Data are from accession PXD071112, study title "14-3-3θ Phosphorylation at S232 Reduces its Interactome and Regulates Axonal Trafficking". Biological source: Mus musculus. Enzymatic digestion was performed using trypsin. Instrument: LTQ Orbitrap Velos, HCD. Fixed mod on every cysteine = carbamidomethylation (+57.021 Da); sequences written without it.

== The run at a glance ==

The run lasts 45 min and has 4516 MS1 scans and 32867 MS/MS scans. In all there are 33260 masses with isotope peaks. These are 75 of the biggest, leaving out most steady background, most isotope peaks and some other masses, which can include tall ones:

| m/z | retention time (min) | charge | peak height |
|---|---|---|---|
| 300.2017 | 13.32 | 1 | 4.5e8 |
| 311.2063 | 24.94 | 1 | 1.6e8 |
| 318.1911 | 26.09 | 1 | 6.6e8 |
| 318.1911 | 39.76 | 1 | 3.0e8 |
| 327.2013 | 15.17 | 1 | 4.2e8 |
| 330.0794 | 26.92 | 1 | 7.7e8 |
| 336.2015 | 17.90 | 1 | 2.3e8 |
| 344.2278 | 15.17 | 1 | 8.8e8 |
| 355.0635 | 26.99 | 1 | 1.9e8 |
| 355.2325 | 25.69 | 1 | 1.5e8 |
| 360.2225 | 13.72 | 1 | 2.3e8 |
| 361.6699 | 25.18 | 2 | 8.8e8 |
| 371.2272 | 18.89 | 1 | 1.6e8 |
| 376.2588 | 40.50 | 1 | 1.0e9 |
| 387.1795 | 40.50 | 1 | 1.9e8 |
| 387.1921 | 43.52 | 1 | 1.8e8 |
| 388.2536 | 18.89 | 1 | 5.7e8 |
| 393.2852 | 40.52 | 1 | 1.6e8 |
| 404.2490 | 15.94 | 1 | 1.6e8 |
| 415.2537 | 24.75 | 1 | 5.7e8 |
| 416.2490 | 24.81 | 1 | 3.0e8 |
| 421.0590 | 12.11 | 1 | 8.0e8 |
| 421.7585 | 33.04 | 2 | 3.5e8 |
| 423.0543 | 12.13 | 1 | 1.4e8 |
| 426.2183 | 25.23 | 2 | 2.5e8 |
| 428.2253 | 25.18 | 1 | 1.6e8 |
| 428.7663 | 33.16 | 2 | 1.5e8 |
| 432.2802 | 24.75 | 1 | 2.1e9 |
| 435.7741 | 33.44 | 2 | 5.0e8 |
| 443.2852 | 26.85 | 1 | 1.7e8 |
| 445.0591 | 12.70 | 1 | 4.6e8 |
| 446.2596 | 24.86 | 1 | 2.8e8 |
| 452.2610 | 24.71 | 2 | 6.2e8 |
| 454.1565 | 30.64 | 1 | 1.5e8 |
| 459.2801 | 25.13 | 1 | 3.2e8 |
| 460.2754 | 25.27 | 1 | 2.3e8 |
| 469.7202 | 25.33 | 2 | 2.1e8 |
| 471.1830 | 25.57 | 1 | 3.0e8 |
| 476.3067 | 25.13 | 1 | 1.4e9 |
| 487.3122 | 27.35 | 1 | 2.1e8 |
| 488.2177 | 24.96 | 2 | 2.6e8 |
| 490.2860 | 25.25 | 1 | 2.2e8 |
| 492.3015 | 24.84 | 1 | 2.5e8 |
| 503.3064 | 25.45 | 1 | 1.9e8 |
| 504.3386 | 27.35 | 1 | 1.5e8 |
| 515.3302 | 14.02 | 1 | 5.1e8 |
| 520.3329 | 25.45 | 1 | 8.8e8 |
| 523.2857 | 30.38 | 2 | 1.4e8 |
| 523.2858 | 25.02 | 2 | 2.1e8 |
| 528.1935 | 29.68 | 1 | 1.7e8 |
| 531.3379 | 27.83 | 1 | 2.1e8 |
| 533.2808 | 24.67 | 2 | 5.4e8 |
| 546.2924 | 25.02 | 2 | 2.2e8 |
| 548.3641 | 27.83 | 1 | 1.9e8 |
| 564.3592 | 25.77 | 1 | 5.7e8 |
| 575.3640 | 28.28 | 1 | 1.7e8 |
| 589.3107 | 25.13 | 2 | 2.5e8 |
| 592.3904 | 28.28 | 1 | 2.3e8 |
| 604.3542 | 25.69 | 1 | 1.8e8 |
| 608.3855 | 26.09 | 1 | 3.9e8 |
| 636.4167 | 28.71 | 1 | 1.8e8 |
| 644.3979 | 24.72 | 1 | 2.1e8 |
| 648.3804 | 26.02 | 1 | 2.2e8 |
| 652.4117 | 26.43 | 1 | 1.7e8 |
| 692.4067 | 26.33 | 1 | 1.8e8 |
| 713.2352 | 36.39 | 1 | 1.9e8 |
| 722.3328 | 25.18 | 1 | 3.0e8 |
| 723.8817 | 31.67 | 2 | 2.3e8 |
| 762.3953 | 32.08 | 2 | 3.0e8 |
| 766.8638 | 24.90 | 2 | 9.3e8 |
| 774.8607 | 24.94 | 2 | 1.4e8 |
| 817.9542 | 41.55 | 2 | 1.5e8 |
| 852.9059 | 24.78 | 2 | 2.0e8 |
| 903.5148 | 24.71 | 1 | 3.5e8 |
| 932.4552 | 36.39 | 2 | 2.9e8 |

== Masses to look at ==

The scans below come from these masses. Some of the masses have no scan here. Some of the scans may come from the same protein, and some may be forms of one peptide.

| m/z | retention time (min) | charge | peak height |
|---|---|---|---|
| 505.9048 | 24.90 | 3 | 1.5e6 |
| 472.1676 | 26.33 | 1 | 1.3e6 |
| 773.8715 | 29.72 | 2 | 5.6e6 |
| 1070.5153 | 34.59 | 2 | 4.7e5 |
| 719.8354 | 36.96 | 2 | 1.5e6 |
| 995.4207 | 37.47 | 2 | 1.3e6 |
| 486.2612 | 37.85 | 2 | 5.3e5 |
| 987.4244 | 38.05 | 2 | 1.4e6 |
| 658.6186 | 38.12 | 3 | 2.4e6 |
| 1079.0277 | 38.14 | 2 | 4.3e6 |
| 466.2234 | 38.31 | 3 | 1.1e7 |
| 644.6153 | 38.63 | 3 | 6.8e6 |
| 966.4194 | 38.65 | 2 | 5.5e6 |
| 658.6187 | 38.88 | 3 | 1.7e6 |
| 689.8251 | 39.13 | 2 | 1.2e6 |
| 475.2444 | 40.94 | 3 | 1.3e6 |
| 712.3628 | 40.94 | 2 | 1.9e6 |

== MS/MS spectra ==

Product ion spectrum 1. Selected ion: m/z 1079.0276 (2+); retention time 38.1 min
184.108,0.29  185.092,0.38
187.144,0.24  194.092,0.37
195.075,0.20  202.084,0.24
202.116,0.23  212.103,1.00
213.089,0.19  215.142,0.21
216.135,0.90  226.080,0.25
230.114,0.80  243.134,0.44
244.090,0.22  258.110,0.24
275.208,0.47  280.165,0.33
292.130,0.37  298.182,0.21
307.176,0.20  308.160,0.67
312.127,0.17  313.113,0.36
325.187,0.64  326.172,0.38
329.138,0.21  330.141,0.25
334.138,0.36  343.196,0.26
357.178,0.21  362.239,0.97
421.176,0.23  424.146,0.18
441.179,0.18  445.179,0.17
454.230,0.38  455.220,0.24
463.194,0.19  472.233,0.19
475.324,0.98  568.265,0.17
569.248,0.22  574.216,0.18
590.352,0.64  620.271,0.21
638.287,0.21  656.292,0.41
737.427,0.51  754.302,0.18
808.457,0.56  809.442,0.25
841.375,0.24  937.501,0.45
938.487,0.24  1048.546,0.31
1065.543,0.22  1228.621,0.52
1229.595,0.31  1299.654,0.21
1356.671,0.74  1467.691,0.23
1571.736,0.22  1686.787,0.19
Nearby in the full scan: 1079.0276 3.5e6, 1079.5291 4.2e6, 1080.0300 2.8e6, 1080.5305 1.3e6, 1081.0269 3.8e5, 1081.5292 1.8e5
Suggested sequence: QTIENSQGAYQEAFDISKK
How sure: 99%
Could also be: nothing close
Protein: 14-3-3 protein theta (Ywhaq, P68254)
Peak labels: 202.12 -> a2; 212.10 -> b2-H2O; 213.09 -> b2-NH3; 216.14 -> int SK; 230.11 -> b2; 243.13 -> int IE; 244.09 -> int EN; 258.11 -> int QE; 275.21 -> y2; 292.13 -> int YQ; 325.19 -> b3-H2O; 326.17 -> b3-NH3; 330.14 -> int NSQ; 334.14 -> int AFD; 343.20 -> b3; 357.18 -> int IEN; 362.24 -> y3; 454.23 -> b4-H2O; 455.22 -> b4-NH3; 472.23 -> b4; 475.32 -> y4; 568.27 -> b5-H2O; 569.25 -> b5-NH3; 590.35 -> y5; 656.29 -> b6-NH3; 737.43 -> y6; 808.46 -> y7; 841.38 -> b8-NH3; 937.50 -> y8; 1048.55 -> y9-NH3; 1065.54 -> y9; 1228.62 -> y10; 1299.65 -> y11; 1356.67 -> y12; 1467.69 -> y13-NH3

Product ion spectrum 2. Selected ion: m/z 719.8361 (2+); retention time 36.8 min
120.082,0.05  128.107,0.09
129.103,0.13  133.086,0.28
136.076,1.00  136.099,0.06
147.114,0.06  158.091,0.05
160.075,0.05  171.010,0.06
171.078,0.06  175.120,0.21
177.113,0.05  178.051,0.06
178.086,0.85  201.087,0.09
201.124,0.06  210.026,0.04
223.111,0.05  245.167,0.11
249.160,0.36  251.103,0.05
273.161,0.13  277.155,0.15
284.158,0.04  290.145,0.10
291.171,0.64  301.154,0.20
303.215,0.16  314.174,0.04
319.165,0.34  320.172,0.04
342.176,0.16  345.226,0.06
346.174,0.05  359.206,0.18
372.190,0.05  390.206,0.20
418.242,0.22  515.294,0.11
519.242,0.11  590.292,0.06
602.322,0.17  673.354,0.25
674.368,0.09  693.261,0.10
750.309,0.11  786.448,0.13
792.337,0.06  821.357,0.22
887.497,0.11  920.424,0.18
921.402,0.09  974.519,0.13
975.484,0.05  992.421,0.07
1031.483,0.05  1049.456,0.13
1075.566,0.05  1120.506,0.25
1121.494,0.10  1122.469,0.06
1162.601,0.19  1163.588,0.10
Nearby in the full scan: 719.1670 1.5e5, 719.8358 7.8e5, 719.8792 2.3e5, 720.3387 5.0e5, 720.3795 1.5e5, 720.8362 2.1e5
Suggested sequence: (+42.01)-YLAEVACGDDRK
How sure: 80%
Could also be: something unlisted, probability 20%
Protein: 14-3-3 protein theta (Ywhaq, P68254), if the peptide is right
Peak labels: 129.10 -> y1-H2O; 136.08 -> imm Y; 147.11 -> y1; 178.09 -> a1; 201.09 -> int AE; 291.17 -> a2; 301.15 -> b2-H2O; 303.22 -> y2; 314.17 -> int LAE; 319.17 -> b2; 372.19 -> b3-H2O; 390.21 -> b3; 418.24 -> y3; 519.24 -> b4; 590.29 -> y5; 750.31 -> y6; 821.36 -> y7; 920.42 -> y8; 1049.46 -> y9; 1120.51 -> y10

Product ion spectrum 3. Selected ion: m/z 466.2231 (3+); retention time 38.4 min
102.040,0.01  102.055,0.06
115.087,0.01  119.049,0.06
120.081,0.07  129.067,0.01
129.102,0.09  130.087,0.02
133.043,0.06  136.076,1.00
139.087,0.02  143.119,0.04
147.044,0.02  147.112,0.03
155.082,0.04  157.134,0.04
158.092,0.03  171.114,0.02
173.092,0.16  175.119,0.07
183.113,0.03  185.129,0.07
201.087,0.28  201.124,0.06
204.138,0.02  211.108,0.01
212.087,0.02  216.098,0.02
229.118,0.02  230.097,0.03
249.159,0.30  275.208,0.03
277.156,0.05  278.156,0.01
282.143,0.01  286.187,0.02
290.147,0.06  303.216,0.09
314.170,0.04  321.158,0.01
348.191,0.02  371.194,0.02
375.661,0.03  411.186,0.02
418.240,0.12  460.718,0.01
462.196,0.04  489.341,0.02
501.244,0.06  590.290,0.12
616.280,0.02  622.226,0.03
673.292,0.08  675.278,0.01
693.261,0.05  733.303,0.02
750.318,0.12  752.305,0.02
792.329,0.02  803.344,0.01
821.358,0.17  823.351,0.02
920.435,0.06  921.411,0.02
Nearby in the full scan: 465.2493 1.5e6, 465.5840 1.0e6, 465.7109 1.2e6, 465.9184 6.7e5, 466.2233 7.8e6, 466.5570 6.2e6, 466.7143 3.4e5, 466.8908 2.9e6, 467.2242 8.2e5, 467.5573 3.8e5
Suggested sequence: YLAEVACGDDRK
How sure: 99%
Could also be: nothing close
Protein: 14-3-3 protein theta (Ywhaq, P68254)
Peak labels: 102.06 -> imm E; 129.10 -> y1-H2O; 130.09 -> y1-NH3; 133.04 -> imm C(cam); 136.08 -> imm Y; 143.12 -> int VA-CO; 147.11 -> y1; 157.13 -> int LA-CO; 171.11 -> int VA; 173.09 -> int AE-CO; 185.13 -> int LA; 201.09 -> int AE; 201.12 -> int EV-CO; 211.11 -> int EV-H2O; 229.12 -> int EV; 249.16 -> a2; 277.16 -> b2; 286.19 -> y2-NH3; 303.22 -> y2; 314.17 -> int LAE; 348.19 -> b3; 371.19 -> int AEVA; 375.66 -> y6++; 411.19 -> y7++; 418.24 -> y3; 460.72 -> y8++; 590.29 -> y5; 733.30 -> y6-NH3; 750.32 -> y6; 803.34 -> y7-H2O; 821.36 -> y7; 920.44 -> y8

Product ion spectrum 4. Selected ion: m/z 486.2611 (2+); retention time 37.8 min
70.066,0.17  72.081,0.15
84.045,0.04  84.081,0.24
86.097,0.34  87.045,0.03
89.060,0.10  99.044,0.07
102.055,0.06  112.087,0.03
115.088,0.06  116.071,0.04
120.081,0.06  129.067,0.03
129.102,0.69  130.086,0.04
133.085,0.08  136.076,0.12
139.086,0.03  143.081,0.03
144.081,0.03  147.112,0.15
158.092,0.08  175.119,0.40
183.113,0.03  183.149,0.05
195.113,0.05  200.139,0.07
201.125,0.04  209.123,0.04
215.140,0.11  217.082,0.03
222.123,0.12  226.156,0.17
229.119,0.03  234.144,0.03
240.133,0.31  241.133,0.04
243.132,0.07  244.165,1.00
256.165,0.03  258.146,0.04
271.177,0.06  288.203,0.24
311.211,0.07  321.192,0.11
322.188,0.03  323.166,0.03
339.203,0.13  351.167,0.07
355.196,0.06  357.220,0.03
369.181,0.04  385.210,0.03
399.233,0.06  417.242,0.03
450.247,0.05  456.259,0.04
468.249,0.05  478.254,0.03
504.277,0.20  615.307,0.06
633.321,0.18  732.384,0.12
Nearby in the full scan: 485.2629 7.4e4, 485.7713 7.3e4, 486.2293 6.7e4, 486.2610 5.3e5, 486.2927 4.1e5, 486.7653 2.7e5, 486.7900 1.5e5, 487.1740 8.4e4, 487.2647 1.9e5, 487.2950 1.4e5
Suggested sequence: (-18.01)-EKVESELR
How sure: 70%
Could also be: something unlisted, probability 30%
Protein: 14-3-3 protein theta (Ywhaq, P68254), if the peptide is right
Peak labels: 72.08 -> imm V; 84.05 -> a1; 84.08 -> imm K-NH3; 86.10 -> imm L/I; 102.06 -> imm E; 112.09 -> imm R-NH3; 158.09 -> y1-NH3; 175.12 -> y1; 222.12 -> b2-H2O; 240.13 -> b2; 271.18 -> y2-NH3; 288.20 -> y2; 311.21 -> a3; 321.19 -> b3-H2O; 339.20 -> b3; 399.23 -> y3-H2O; 417.24 -> y3; 468.25 -> b4; 504.28 -> y4; 615.31 -> y5-H2O; 633.32 -> y5; 732.38 -> y6

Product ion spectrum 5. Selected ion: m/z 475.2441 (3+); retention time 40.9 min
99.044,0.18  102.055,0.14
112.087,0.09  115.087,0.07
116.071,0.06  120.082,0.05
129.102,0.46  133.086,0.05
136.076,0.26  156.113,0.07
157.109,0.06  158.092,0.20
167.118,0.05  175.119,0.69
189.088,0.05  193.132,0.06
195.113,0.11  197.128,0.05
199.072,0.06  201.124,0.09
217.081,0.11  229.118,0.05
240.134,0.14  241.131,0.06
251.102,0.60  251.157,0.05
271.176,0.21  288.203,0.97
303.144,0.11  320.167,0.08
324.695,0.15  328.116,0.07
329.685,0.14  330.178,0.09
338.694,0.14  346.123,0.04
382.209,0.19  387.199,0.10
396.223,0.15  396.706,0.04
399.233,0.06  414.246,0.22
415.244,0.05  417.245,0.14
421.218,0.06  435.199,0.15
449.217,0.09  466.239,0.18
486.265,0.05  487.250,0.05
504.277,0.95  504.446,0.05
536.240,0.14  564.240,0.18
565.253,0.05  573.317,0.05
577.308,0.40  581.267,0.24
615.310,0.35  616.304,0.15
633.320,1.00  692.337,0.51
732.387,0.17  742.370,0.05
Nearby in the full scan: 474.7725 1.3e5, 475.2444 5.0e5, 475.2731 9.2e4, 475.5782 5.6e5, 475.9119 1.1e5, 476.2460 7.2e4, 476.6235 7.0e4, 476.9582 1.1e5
Suggested sequence: DYREKVESELR
How sure: 99%
Could also be: nothing close
Protein: 14-3-3 protein theta (Ywhaq, P68254)
Peak labels: 102.06 -> imm E; 112.09 -> imm R-NH3; 136.08 -> imm Y; 157.11 -> y1-H2O; 158.09 -> y1-NH3; 175.12 -> y1; 189.09 -> int ES-CO; 199.07 -> int ES-H2O; 201.12 -> int VE-CO; 217.08 -> int ES; 229.12 -> int VE; 251.10 -> a2; 271.18 -> y2-NH3; 288.20 -> y2; 328.12 -> int ESE-H2O; 346.12 -> int ESE; 387.20 -> b6-H2O++; 399.23 -> y3-H2O; 414.25 -> int REK; 417.25 -> y3; 435.20 -> b3; 449.22 -> int YRE; 486.27 -> y4-H2O; 487.25 -> y4-NH3; 504.28 -> y4; 564.24 -> b4; 573.32 -> y9++; 577.31 -> int YREK; 615.31 -> y5-H2O; 633.32 -> y5; 692.34 -> b5; 732.39 -> y6

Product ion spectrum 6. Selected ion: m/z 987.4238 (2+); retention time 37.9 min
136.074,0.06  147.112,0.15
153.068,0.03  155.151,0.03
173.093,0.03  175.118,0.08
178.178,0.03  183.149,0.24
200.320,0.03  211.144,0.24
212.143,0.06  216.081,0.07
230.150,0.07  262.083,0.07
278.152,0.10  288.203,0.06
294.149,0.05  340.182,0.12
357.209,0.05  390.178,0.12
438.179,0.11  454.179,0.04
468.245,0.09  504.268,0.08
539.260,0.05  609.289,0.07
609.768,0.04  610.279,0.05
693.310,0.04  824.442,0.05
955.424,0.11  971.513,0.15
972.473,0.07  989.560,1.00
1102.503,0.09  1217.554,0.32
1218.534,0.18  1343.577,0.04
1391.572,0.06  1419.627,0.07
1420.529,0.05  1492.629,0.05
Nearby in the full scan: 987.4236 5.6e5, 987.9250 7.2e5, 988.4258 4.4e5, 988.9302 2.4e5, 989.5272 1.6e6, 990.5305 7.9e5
Suggested sequence: (+26.02)-LAEQAERYDDMATCM(+15.99)K
How sure: 50%
Could also be: (+26.02)-LAEQAERYDDM(+15.99)ATCMK, probability 35%
The peaks do not settle the modification site.
Protein: 14-3-3 protein theta (Ywhaq, P68254)
Peak labels, assuming the first: 136.07 -> imm Y; 147.11 -> y1; 183.15 -> a2; 211.14 -> b2; 230.15 -> y2-CH4SO; 294.15 -> y2; 340.18 -> b3; 390.18 -> y3-CH4SO; 454.18 -> y3; 468.25 -> b4; 693.31 -> y6-CH4SO; 824.44 -> b7; 955.42 -> precursor-CH4SO++; 1102.50 -> b9; 1217.55 -> b10; 1419.63 -> b12

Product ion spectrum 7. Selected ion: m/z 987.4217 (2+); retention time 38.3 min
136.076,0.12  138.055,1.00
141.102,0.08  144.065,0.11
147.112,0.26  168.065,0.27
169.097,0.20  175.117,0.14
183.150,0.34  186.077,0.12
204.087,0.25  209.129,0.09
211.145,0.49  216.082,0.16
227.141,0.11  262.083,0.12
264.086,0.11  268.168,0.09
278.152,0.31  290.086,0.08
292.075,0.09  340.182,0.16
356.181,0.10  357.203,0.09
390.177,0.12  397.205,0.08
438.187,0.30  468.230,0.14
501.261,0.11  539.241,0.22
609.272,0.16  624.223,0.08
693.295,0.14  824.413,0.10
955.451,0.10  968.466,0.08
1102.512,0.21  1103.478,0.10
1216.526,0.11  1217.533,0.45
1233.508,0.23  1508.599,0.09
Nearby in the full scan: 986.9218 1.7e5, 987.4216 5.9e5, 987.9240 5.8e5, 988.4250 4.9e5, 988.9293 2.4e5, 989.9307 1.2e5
Suggested sequence: (+26.02)-LAEQAERYDDM(+15.99)ATCMK
How sure: 85%
Could also be: something unlisted, probability 15%
Protein: 14-3-3 protein theta (Ywhaq, P68254)
Peak labels: 136.08 -> imm Y; 147.11 -> y1; 183.15 -> a2; 211.15 -> b2; 262.08 -> int TC; 278.15 -> y2; 292.08 -> int CM; 340.18 -> b3; 438.19 -> y3; 539.24 -> y4; 609.27 -> b10++; 824.41 -> b7; 1102.51 -> b9; 1217.53 -> b10

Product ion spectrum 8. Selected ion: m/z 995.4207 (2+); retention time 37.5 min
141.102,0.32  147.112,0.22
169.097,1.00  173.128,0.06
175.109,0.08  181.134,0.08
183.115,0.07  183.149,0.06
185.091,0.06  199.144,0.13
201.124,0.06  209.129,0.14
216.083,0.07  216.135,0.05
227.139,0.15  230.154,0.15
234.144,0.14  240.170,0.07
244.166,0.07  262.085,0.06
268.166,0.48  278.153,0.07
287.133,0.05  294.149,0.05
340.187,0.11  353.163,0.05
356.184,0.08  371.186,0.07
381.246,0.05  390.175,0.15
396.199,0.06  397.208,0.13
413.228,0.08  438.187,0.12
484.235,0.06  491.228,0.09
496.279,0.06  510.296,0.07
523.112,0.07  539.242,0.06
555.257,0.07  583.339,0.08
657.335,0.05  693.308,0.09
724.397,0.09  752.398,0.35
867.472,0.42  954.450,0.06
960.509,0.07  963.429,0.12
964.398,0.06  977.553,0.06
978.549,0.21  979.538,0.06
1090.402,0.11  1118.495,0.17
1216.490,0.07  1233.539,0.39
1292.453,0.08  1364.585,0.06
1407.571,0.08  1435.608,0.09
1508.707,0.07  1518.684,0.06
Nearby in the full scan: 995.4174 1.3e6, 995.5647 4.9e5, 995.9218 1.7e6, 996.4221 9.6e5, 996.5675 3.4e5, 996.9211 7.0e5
Against scan 7, the neutral mass is about 16.00 Da heavier. Shared peaks include that scan's y1, y2, y3 and y4. Shifted by that mass: scan 7's b2 to 227.14, b3 to 356.18, b9 to 1118.50, b10 to 1233.54.
Suggested sequence: (+42.01)-LAEQAERYDDM(+15.99)ATCMK
How sure: 75%
Could also be: (+42.01)-LAEQAERYDDMATCM(+15.99)K, probability 10%
The peaks do not settle the modification site.
Protein: 14-3-3 protein theta (Ywhaq, P68254)
Peak labels, assuming the first: 147.11 -> y1; 199.14 -> a2; 209.13 -> b2-H2O; 227.14 -> b2; 278.15 -> y2; 356.18 -> b3; 438.19 -> y3; 484.24 -> b4; 539.24 -> y4; 693.31 -> y6-CH4SO; 1118.50 -> b9; 1216.49 -> b10-NH3; 1233.54 -> b10

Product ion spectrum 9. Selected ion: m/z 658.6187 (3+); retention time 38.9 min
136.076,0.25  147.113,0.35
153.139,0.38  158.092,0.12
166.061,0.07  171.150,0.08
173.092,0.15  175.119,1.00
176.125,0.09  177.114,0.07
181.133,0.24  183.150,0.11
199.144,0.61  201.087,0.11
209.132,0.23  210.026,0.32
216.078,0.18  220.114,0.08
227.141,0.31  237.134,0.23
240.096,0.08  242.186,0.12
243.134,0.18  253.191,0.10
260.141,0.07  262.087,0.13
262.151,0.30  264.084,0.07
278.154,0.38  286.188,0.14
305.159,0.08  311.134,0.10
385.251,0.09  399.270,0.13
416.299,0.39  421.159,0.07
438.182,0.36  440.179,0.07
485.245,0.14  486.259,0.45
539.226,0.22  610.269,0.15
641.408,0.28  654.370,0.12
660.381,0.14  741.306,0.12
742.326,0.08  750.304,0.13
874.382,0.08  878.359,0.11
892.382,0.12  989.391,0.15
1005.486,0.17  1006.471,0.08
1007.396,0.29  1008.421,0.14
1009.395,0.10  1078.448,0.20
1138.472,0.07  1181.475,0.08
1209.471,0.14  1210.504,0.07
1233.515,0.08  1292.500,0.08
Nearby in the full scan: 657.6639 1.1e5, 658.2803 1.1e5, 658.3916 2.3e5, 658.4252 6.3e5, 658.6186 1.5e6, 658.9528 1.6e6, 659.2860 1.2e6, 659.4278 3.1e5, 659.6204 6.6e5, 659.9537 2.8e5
Suggested sequence: (+42.01)-LAEQAERYDDMATCMK
How sure: 35%
Could also be: something unlisted, probability 65%
Protein: 14-3-3 protein theta (Ywhaq, P68254), if the peptide is right
Peak labels: 136.08 -> imm Y; 147.11 -> y1; 199.14 -> a2; 209.13 -> b2-H2O; 227.14 -> b2; 260.14 -> y2-H2O; 278.15 -> y2; 421.16 -> y3-NH3; 438.18 -> y3; 485.25 -> int QAER; 539.23 -> y4; 610.27 -> y5; 741.31 -> y6; 1233.52 -> b10

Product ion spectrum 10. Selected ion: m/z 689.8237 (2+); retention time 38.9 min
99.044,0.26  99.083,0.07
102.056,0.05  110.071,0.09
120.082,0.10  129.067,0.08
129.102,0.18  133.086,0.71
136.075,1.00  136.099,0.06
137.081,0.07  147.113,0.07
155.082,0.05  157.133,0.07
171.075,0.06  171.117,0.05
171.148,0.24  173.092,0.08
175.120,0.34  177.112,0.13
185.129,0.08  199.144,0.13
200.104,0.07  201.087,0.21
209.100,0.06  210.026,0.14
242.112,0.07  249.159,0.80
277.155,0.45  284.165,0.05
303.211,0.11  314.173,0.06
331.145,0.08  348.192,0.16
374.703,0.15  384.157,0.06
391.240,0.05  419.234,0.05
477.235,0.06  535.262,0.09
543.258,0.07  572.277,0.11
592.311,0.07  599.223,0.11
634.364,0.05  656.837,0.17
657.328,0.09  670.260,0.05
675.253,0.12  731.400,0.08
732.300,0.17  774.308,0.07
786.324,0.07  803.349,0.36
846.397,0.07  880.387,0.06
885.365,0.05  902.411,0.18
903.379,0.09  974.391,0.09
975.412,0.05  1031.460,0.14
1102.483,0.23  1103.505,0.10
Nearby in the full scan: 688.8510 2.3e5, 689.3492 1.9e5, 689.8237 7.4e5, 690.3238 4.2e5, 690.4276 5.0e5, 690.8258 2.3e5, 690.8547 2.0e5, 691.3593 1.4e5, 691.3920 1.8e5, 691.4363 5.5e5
Suggested sequence: YLAEVACGD(-18.01)DRK
How sure: 45%
Could also be: YLAEVACGDD(-18.01)RK, probability 45%
The peaks do not settle the modification site.
Protein: 14-3-3 protein theta (Ywhaq, P68254)
Peak labels, assuming the first: 102.06 -> imm E; 129.10 -> y1-H2O; 136.08 -> imm Y; 137.08 -> imm Y isotope; 147.11 -> y1; 157.13 -> int LA-CO; 173.09 -> int AE-CO; 185.13 -> int LA; 201.09 -> int AE; 249.16 -> a2; 277.16 -> b2; 303.21 -> y2; 314.17 -> int LAE; 331.15 -> int VAC; 348.19 -> b3; 477.24 -> b4; 572.28 -> y5; 732.30 -> y6; 786.32 -> y7-NH3; 803.35 -> y7; 902.41 -> y8; 1031.46 -> y9; 1102.48 -> y10

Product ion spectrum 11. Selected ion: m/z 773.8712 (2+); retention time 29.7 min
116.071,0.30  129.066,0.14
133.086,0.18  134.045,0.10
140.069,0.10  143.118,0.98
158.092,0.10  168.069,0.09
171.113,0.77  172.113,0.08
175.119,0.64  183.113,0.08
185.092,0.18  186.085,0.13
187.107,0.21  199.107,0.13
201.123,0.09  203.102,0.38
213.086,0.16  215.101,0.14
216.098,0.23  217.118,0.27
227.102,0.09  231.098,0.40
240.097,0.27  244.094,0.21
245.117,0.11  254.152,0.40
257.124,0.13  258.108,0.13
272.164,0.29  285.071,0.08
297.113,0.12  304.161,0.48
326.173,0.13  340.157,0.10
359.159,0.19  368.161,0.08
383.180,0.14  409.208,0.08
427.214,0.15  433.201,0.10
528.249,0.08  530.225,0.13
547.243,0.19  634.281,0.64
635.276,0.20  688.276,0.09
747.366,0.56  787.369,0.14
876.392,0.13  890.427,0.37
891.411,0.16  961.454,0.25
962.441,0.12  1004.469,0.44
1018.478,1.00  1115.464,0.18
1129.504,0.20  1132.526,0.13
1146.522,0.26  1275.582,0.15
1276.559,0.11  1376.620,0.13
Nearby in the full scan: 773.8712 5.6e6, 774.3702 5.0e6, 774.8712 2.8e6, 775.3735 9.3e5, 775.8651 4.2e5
Suggested sequence: AVTEQGAE(+14.02)LSNEER
How sure: 90%
Could also be: nothing close
Protein: 14-3-3 protein theta (Ywhaq, P68254)
Peak labels: 129.07 -> int GA; 143.12 -> a2; 158.09 -> y1-NH3; 171.11 -> b2; 175.12 -> y1; 183.11 -> int VT-H2O; 186.09 -> int QG; 187.11 -> int AE(+14.02)-CO; 201.12 -> int VT; 203.10 -> int TE-CO; 213.09 -> int TE-H2O; 215.10 -> int AE(+14.02); 216.10 -> int NE-CO; 231.10 -> int TE; 240.10 -> int EQ-H2O; 244.09 -> int NE; 254.15 -> b3-H2O; 257.12 -> int QGA; 258.11 -> int EQ; 272.16 -> b3; 304.16 -> y2; 433.20 -> y3; 530.23 -> y4-NH3; 547.24 -> y4; 634.28 -> y5; 747.37 -> y6; 890.43 -> y7; 961.45 -> y8; 1018.48 -> y9; 1129.50 -> y10-NH3; 1146.52 -> y10; 1275.58 -> y11; 1376.62 -> y12

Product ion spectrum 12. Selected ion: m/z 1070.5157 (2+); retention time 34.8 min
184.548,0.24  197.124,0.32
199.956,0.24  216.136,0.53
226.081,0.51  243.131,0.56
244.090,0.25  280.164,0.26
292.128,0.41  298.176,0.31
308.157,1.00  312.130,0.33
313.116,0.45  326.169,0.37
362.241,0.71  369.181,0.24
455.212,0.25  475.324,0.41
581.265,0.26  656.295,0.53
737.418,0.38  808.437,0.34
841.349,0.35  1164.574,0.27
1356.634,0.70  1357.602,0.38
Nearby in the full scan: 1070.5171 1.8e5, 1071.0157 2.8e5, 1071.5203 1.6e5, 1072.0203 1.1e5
Suggested sequence: Q(-17.03)TIENSQGAYQEAFDISKK
How sure: 20%
Could also be: QTIENSQ(-17.03)GAYQEAFDISKK, probability 10%; QTIENSQGAYQ(-17.03)EAFDISKK, probability 5%; something unlisted, probability 65%
The peaks do not settle the modification site.
Protein: 14-3-3 protein theta (Ywhaq, P68254), if the peptide is right
Peak labels, assuming the first: 292.13 -> int GAY; 298.18 -> a3; 308.16 -> b3-H2O; 326.17 -> b3; 362.24 -> y3; 455.21 -> b4; 475.32 -> y4; 656.30 -> b6; 737.42 -> y6

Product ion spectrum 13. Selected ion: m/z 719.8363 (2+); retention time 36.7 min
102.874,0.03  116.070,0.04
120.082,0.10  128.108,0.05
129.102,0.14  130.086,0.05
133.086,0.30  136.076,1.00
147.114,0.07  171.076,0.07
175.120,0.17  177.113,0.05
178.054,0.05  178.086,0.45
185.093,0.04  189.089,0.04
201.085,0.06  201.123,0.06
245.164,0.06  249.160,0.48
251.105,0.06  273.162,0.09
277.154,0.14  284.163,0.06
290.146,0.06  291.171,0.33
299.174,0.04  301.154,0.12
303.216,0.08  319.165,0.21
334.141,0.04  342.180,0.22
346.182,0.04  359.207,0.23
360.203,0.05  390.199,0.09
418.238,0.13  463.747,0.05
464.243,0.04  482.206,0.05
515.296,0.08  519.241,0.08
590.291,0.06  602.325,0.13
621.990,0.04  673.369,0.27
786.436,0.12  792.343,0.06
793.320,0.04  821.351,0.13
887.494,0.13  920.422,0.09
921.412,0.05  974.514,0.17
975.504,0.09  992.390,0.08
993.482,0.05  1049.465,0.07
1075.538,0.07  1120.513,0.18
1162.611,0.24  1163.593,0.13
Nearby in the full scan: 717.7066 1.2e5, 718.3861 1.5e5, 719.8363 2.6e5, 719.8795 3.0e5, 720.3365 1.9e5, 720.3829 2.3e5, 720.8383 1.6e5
Against scan 3, the neutral mass is about 42.01 Da heavier. Recurring here: that scan's y1, y2, y3, y5, y7 and y8. Shifted by that mass: scan 3's b2 to 319.17, b3 to 390.20.
Suggested sequence: (+42.01)-YLAEVACGDDRK
How sure: 80%
Could also be: something unlisted, probability 20%
Protein: 14-3-3 protein theta (Ywhaq, P68254), if the peptide is right
Peak labels: 129.10 -> y1-H2O; 130.09 -> y1-NH3; 136.08 -> imm Y; 147.11 -> y1; 178.09 -> a1; 201.09 -> int AE; 291.17 -> a2; 301.15 -> b2-H2O; 303.22 -> y2; 319.17 -> b2; 390.20 -> b3; 418.24 -> y3; 519.24 -> b4; 590.29 -> y5; 821.35 -> y7; 920.42 -> y8; 1049.47 -> y9; 1120.51 -> y10

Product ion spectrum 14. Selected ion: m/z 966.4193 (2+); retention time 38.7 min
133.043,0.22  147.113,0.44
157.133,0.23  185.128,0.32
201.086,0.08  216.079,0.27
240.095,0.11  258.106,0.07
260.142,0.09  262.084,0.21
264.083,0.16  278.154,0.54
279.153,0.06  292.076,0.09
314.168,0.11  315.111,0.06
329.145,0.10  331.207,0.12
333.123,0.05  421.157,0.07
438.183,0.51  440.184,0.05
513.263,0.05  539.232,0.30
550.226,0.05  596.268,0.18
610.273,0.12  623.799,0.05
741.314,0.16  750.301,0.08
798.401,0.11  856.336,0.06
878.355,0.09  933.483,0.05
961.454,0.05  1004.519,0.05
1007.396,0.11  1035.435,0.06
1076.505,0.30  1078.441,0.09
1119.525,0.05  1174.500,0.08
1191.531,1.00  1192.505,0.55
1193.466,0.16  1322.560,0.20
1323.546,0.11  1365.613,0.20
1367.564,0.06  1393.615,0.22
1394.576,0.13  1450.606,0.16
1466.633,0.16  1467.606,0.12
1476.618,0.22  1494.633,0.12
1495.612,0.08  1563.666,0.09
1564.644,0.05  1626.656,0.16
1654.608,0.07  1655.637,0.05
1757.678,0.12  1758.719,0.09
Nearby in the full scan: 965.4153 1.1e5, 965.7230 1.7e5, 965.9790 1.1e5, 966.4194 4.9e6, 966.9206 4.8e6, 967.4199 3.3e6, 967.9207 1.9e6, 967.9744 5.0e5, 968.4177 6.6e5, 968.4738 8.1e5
Compared with scan 7, this peptide measures about 42.00 Da lighter. The peaks in common include scan 7's y1, y2, y3 and y4.
Suggested sequence: LAEQAERYDDMATCMK
How sure: 99%
Could also be: nothing close
Protein: 14-3-3 protein theta (Ywhaq, P68254)
Peak labels: 133.04 -> imm C(cam); 147.11 -> y1; 157.13 -> a2; 185.13 -> b2; 201.09 -> int AE; 258.11 -> int EQ; 260.14 -> y2-H2O; 262.08 -> int TC; 264.08 -> int CM-CO; 278.15 -> y2; 292.08 -> int CM; 314.17 -> b3; 315.11 -> int ATC-H2O; 329.15 -> int AEQ; 333.12 -> int ATC; 421.16 -> y3-NH3; 438.18 -> y3; 513.26 -> b5; 539.23 -> y4; 550.23 -> int RYDD; 596.27 -> b10++; 610.27 -> y5; 741.31 -> y6; 798.40 -> b7; 856.34 -> y7; 1076.51 -> b9; 1174.50 -> b10-NH3; 1191.53 -> b10; 1322.56 -> b11; 1365.61 -> a12; 1393.62 -> b12; 1476.62 -> b13-H2O; 1494.63 -> b13

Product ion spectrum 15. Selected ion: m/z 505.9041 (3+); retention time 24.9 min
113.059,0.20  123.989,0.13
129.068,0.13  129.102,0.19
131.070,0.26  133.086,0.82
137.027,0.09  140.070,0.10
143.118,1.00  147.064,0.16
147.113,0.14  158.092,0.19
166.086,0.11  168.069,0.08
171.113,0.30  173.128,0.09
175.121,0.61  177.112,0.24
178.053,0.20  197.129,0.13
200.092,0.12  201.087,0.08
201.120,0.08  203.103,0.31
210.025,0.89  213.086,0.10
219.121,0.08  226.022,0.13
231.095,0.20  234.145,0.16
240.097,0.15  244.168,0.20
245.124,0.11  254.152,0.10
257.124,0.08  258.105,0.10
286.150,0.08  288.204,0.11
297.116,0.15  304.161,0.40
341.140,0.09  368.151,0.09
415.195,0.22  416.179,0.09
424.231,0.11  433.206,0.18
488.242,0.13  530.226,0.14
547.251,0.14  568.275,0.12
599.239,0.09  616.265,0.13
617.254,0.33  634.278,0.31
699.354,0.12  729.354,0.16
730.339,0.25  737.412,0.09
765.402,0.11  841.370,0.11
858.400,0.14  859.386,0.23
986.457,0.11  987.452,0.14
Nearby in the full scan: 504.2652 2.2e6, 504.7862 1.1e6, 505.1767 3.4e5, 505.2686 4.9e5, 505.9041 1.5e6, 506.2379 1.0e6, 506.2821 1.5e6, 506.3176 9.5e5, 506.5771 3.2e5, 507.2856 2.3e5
Suggested sequence: no reliable match

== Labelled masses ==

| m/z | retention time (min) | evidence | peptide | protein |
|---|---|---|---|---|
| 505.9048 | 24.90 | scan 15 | no label | - |
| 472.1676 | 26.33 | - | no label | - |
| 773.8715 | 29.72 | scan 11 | AVTEQGAE(+14.02)LSNEER | Ywhaq |
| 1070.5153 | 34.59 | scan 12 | Q(-17.03)TIENSQGAYQEAFDISKK (only a guess) | Ywhaq, if the peptide is right |
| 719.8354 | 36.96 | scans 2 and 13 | (+42.01)-YLAEVACGDDRK (uncertain) | Ywhaq, if the peptide is right |
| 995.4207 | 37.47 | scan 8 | (+42.01)-LAEQAERYDDM(+15.99)ATCMK (site uncertain) | Ywhaq |
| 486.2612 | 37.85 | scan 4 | (-18.01)-EKVESELR (uncertain) | Ywhaq, if the peptide is right |
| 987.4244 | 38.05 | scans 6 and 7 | (+26.02)-LAEQAERYDDM(+15.99)ATCMK | Ywhaq |
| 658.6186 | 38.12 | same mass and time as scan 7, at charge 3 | (+26.02)-LAEQAERYDDM(+15.99)ATCMK | Ywhaq |
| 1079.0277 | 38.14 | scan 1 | QTIENSQGAYQEAFDISKK | Ywhaq |
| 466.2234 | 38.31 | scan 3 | YLAEVACGDDRK | Ywhaq |
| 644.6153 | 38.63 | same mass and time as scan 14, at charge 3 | LAEQAERYDDMATCMK | Ywhaq |
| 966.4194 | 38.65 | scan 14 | LAEQAERYDDMATCMK | Ywhaq |
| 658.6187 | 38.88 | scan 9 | (+42.01)-LAEQAERYDDMATCMK (only a guess) | Ywhaq, if the peptide is right |
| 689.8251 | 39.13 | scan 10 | YLAEVACGD(-18.01)DRK (site uncertain) | Ywhaq |
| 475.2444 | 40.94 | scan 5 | DYREKVESELR | Ywhaq |
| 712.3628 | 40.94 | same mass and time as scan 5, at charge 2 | DYREKVESELR | Ywhaq |

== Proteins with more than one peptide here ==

- Scans 1, 3, 5, 6, 7, 8, 10, 11 and 14: 5 peptides of 14-3-3 protein theta (Ywhaq, P68254). These scans cover residues 12-41, 81-91 and 128-158 of its 245 residues. Scans 2, 4, 9, 12 and 13 may belong here too.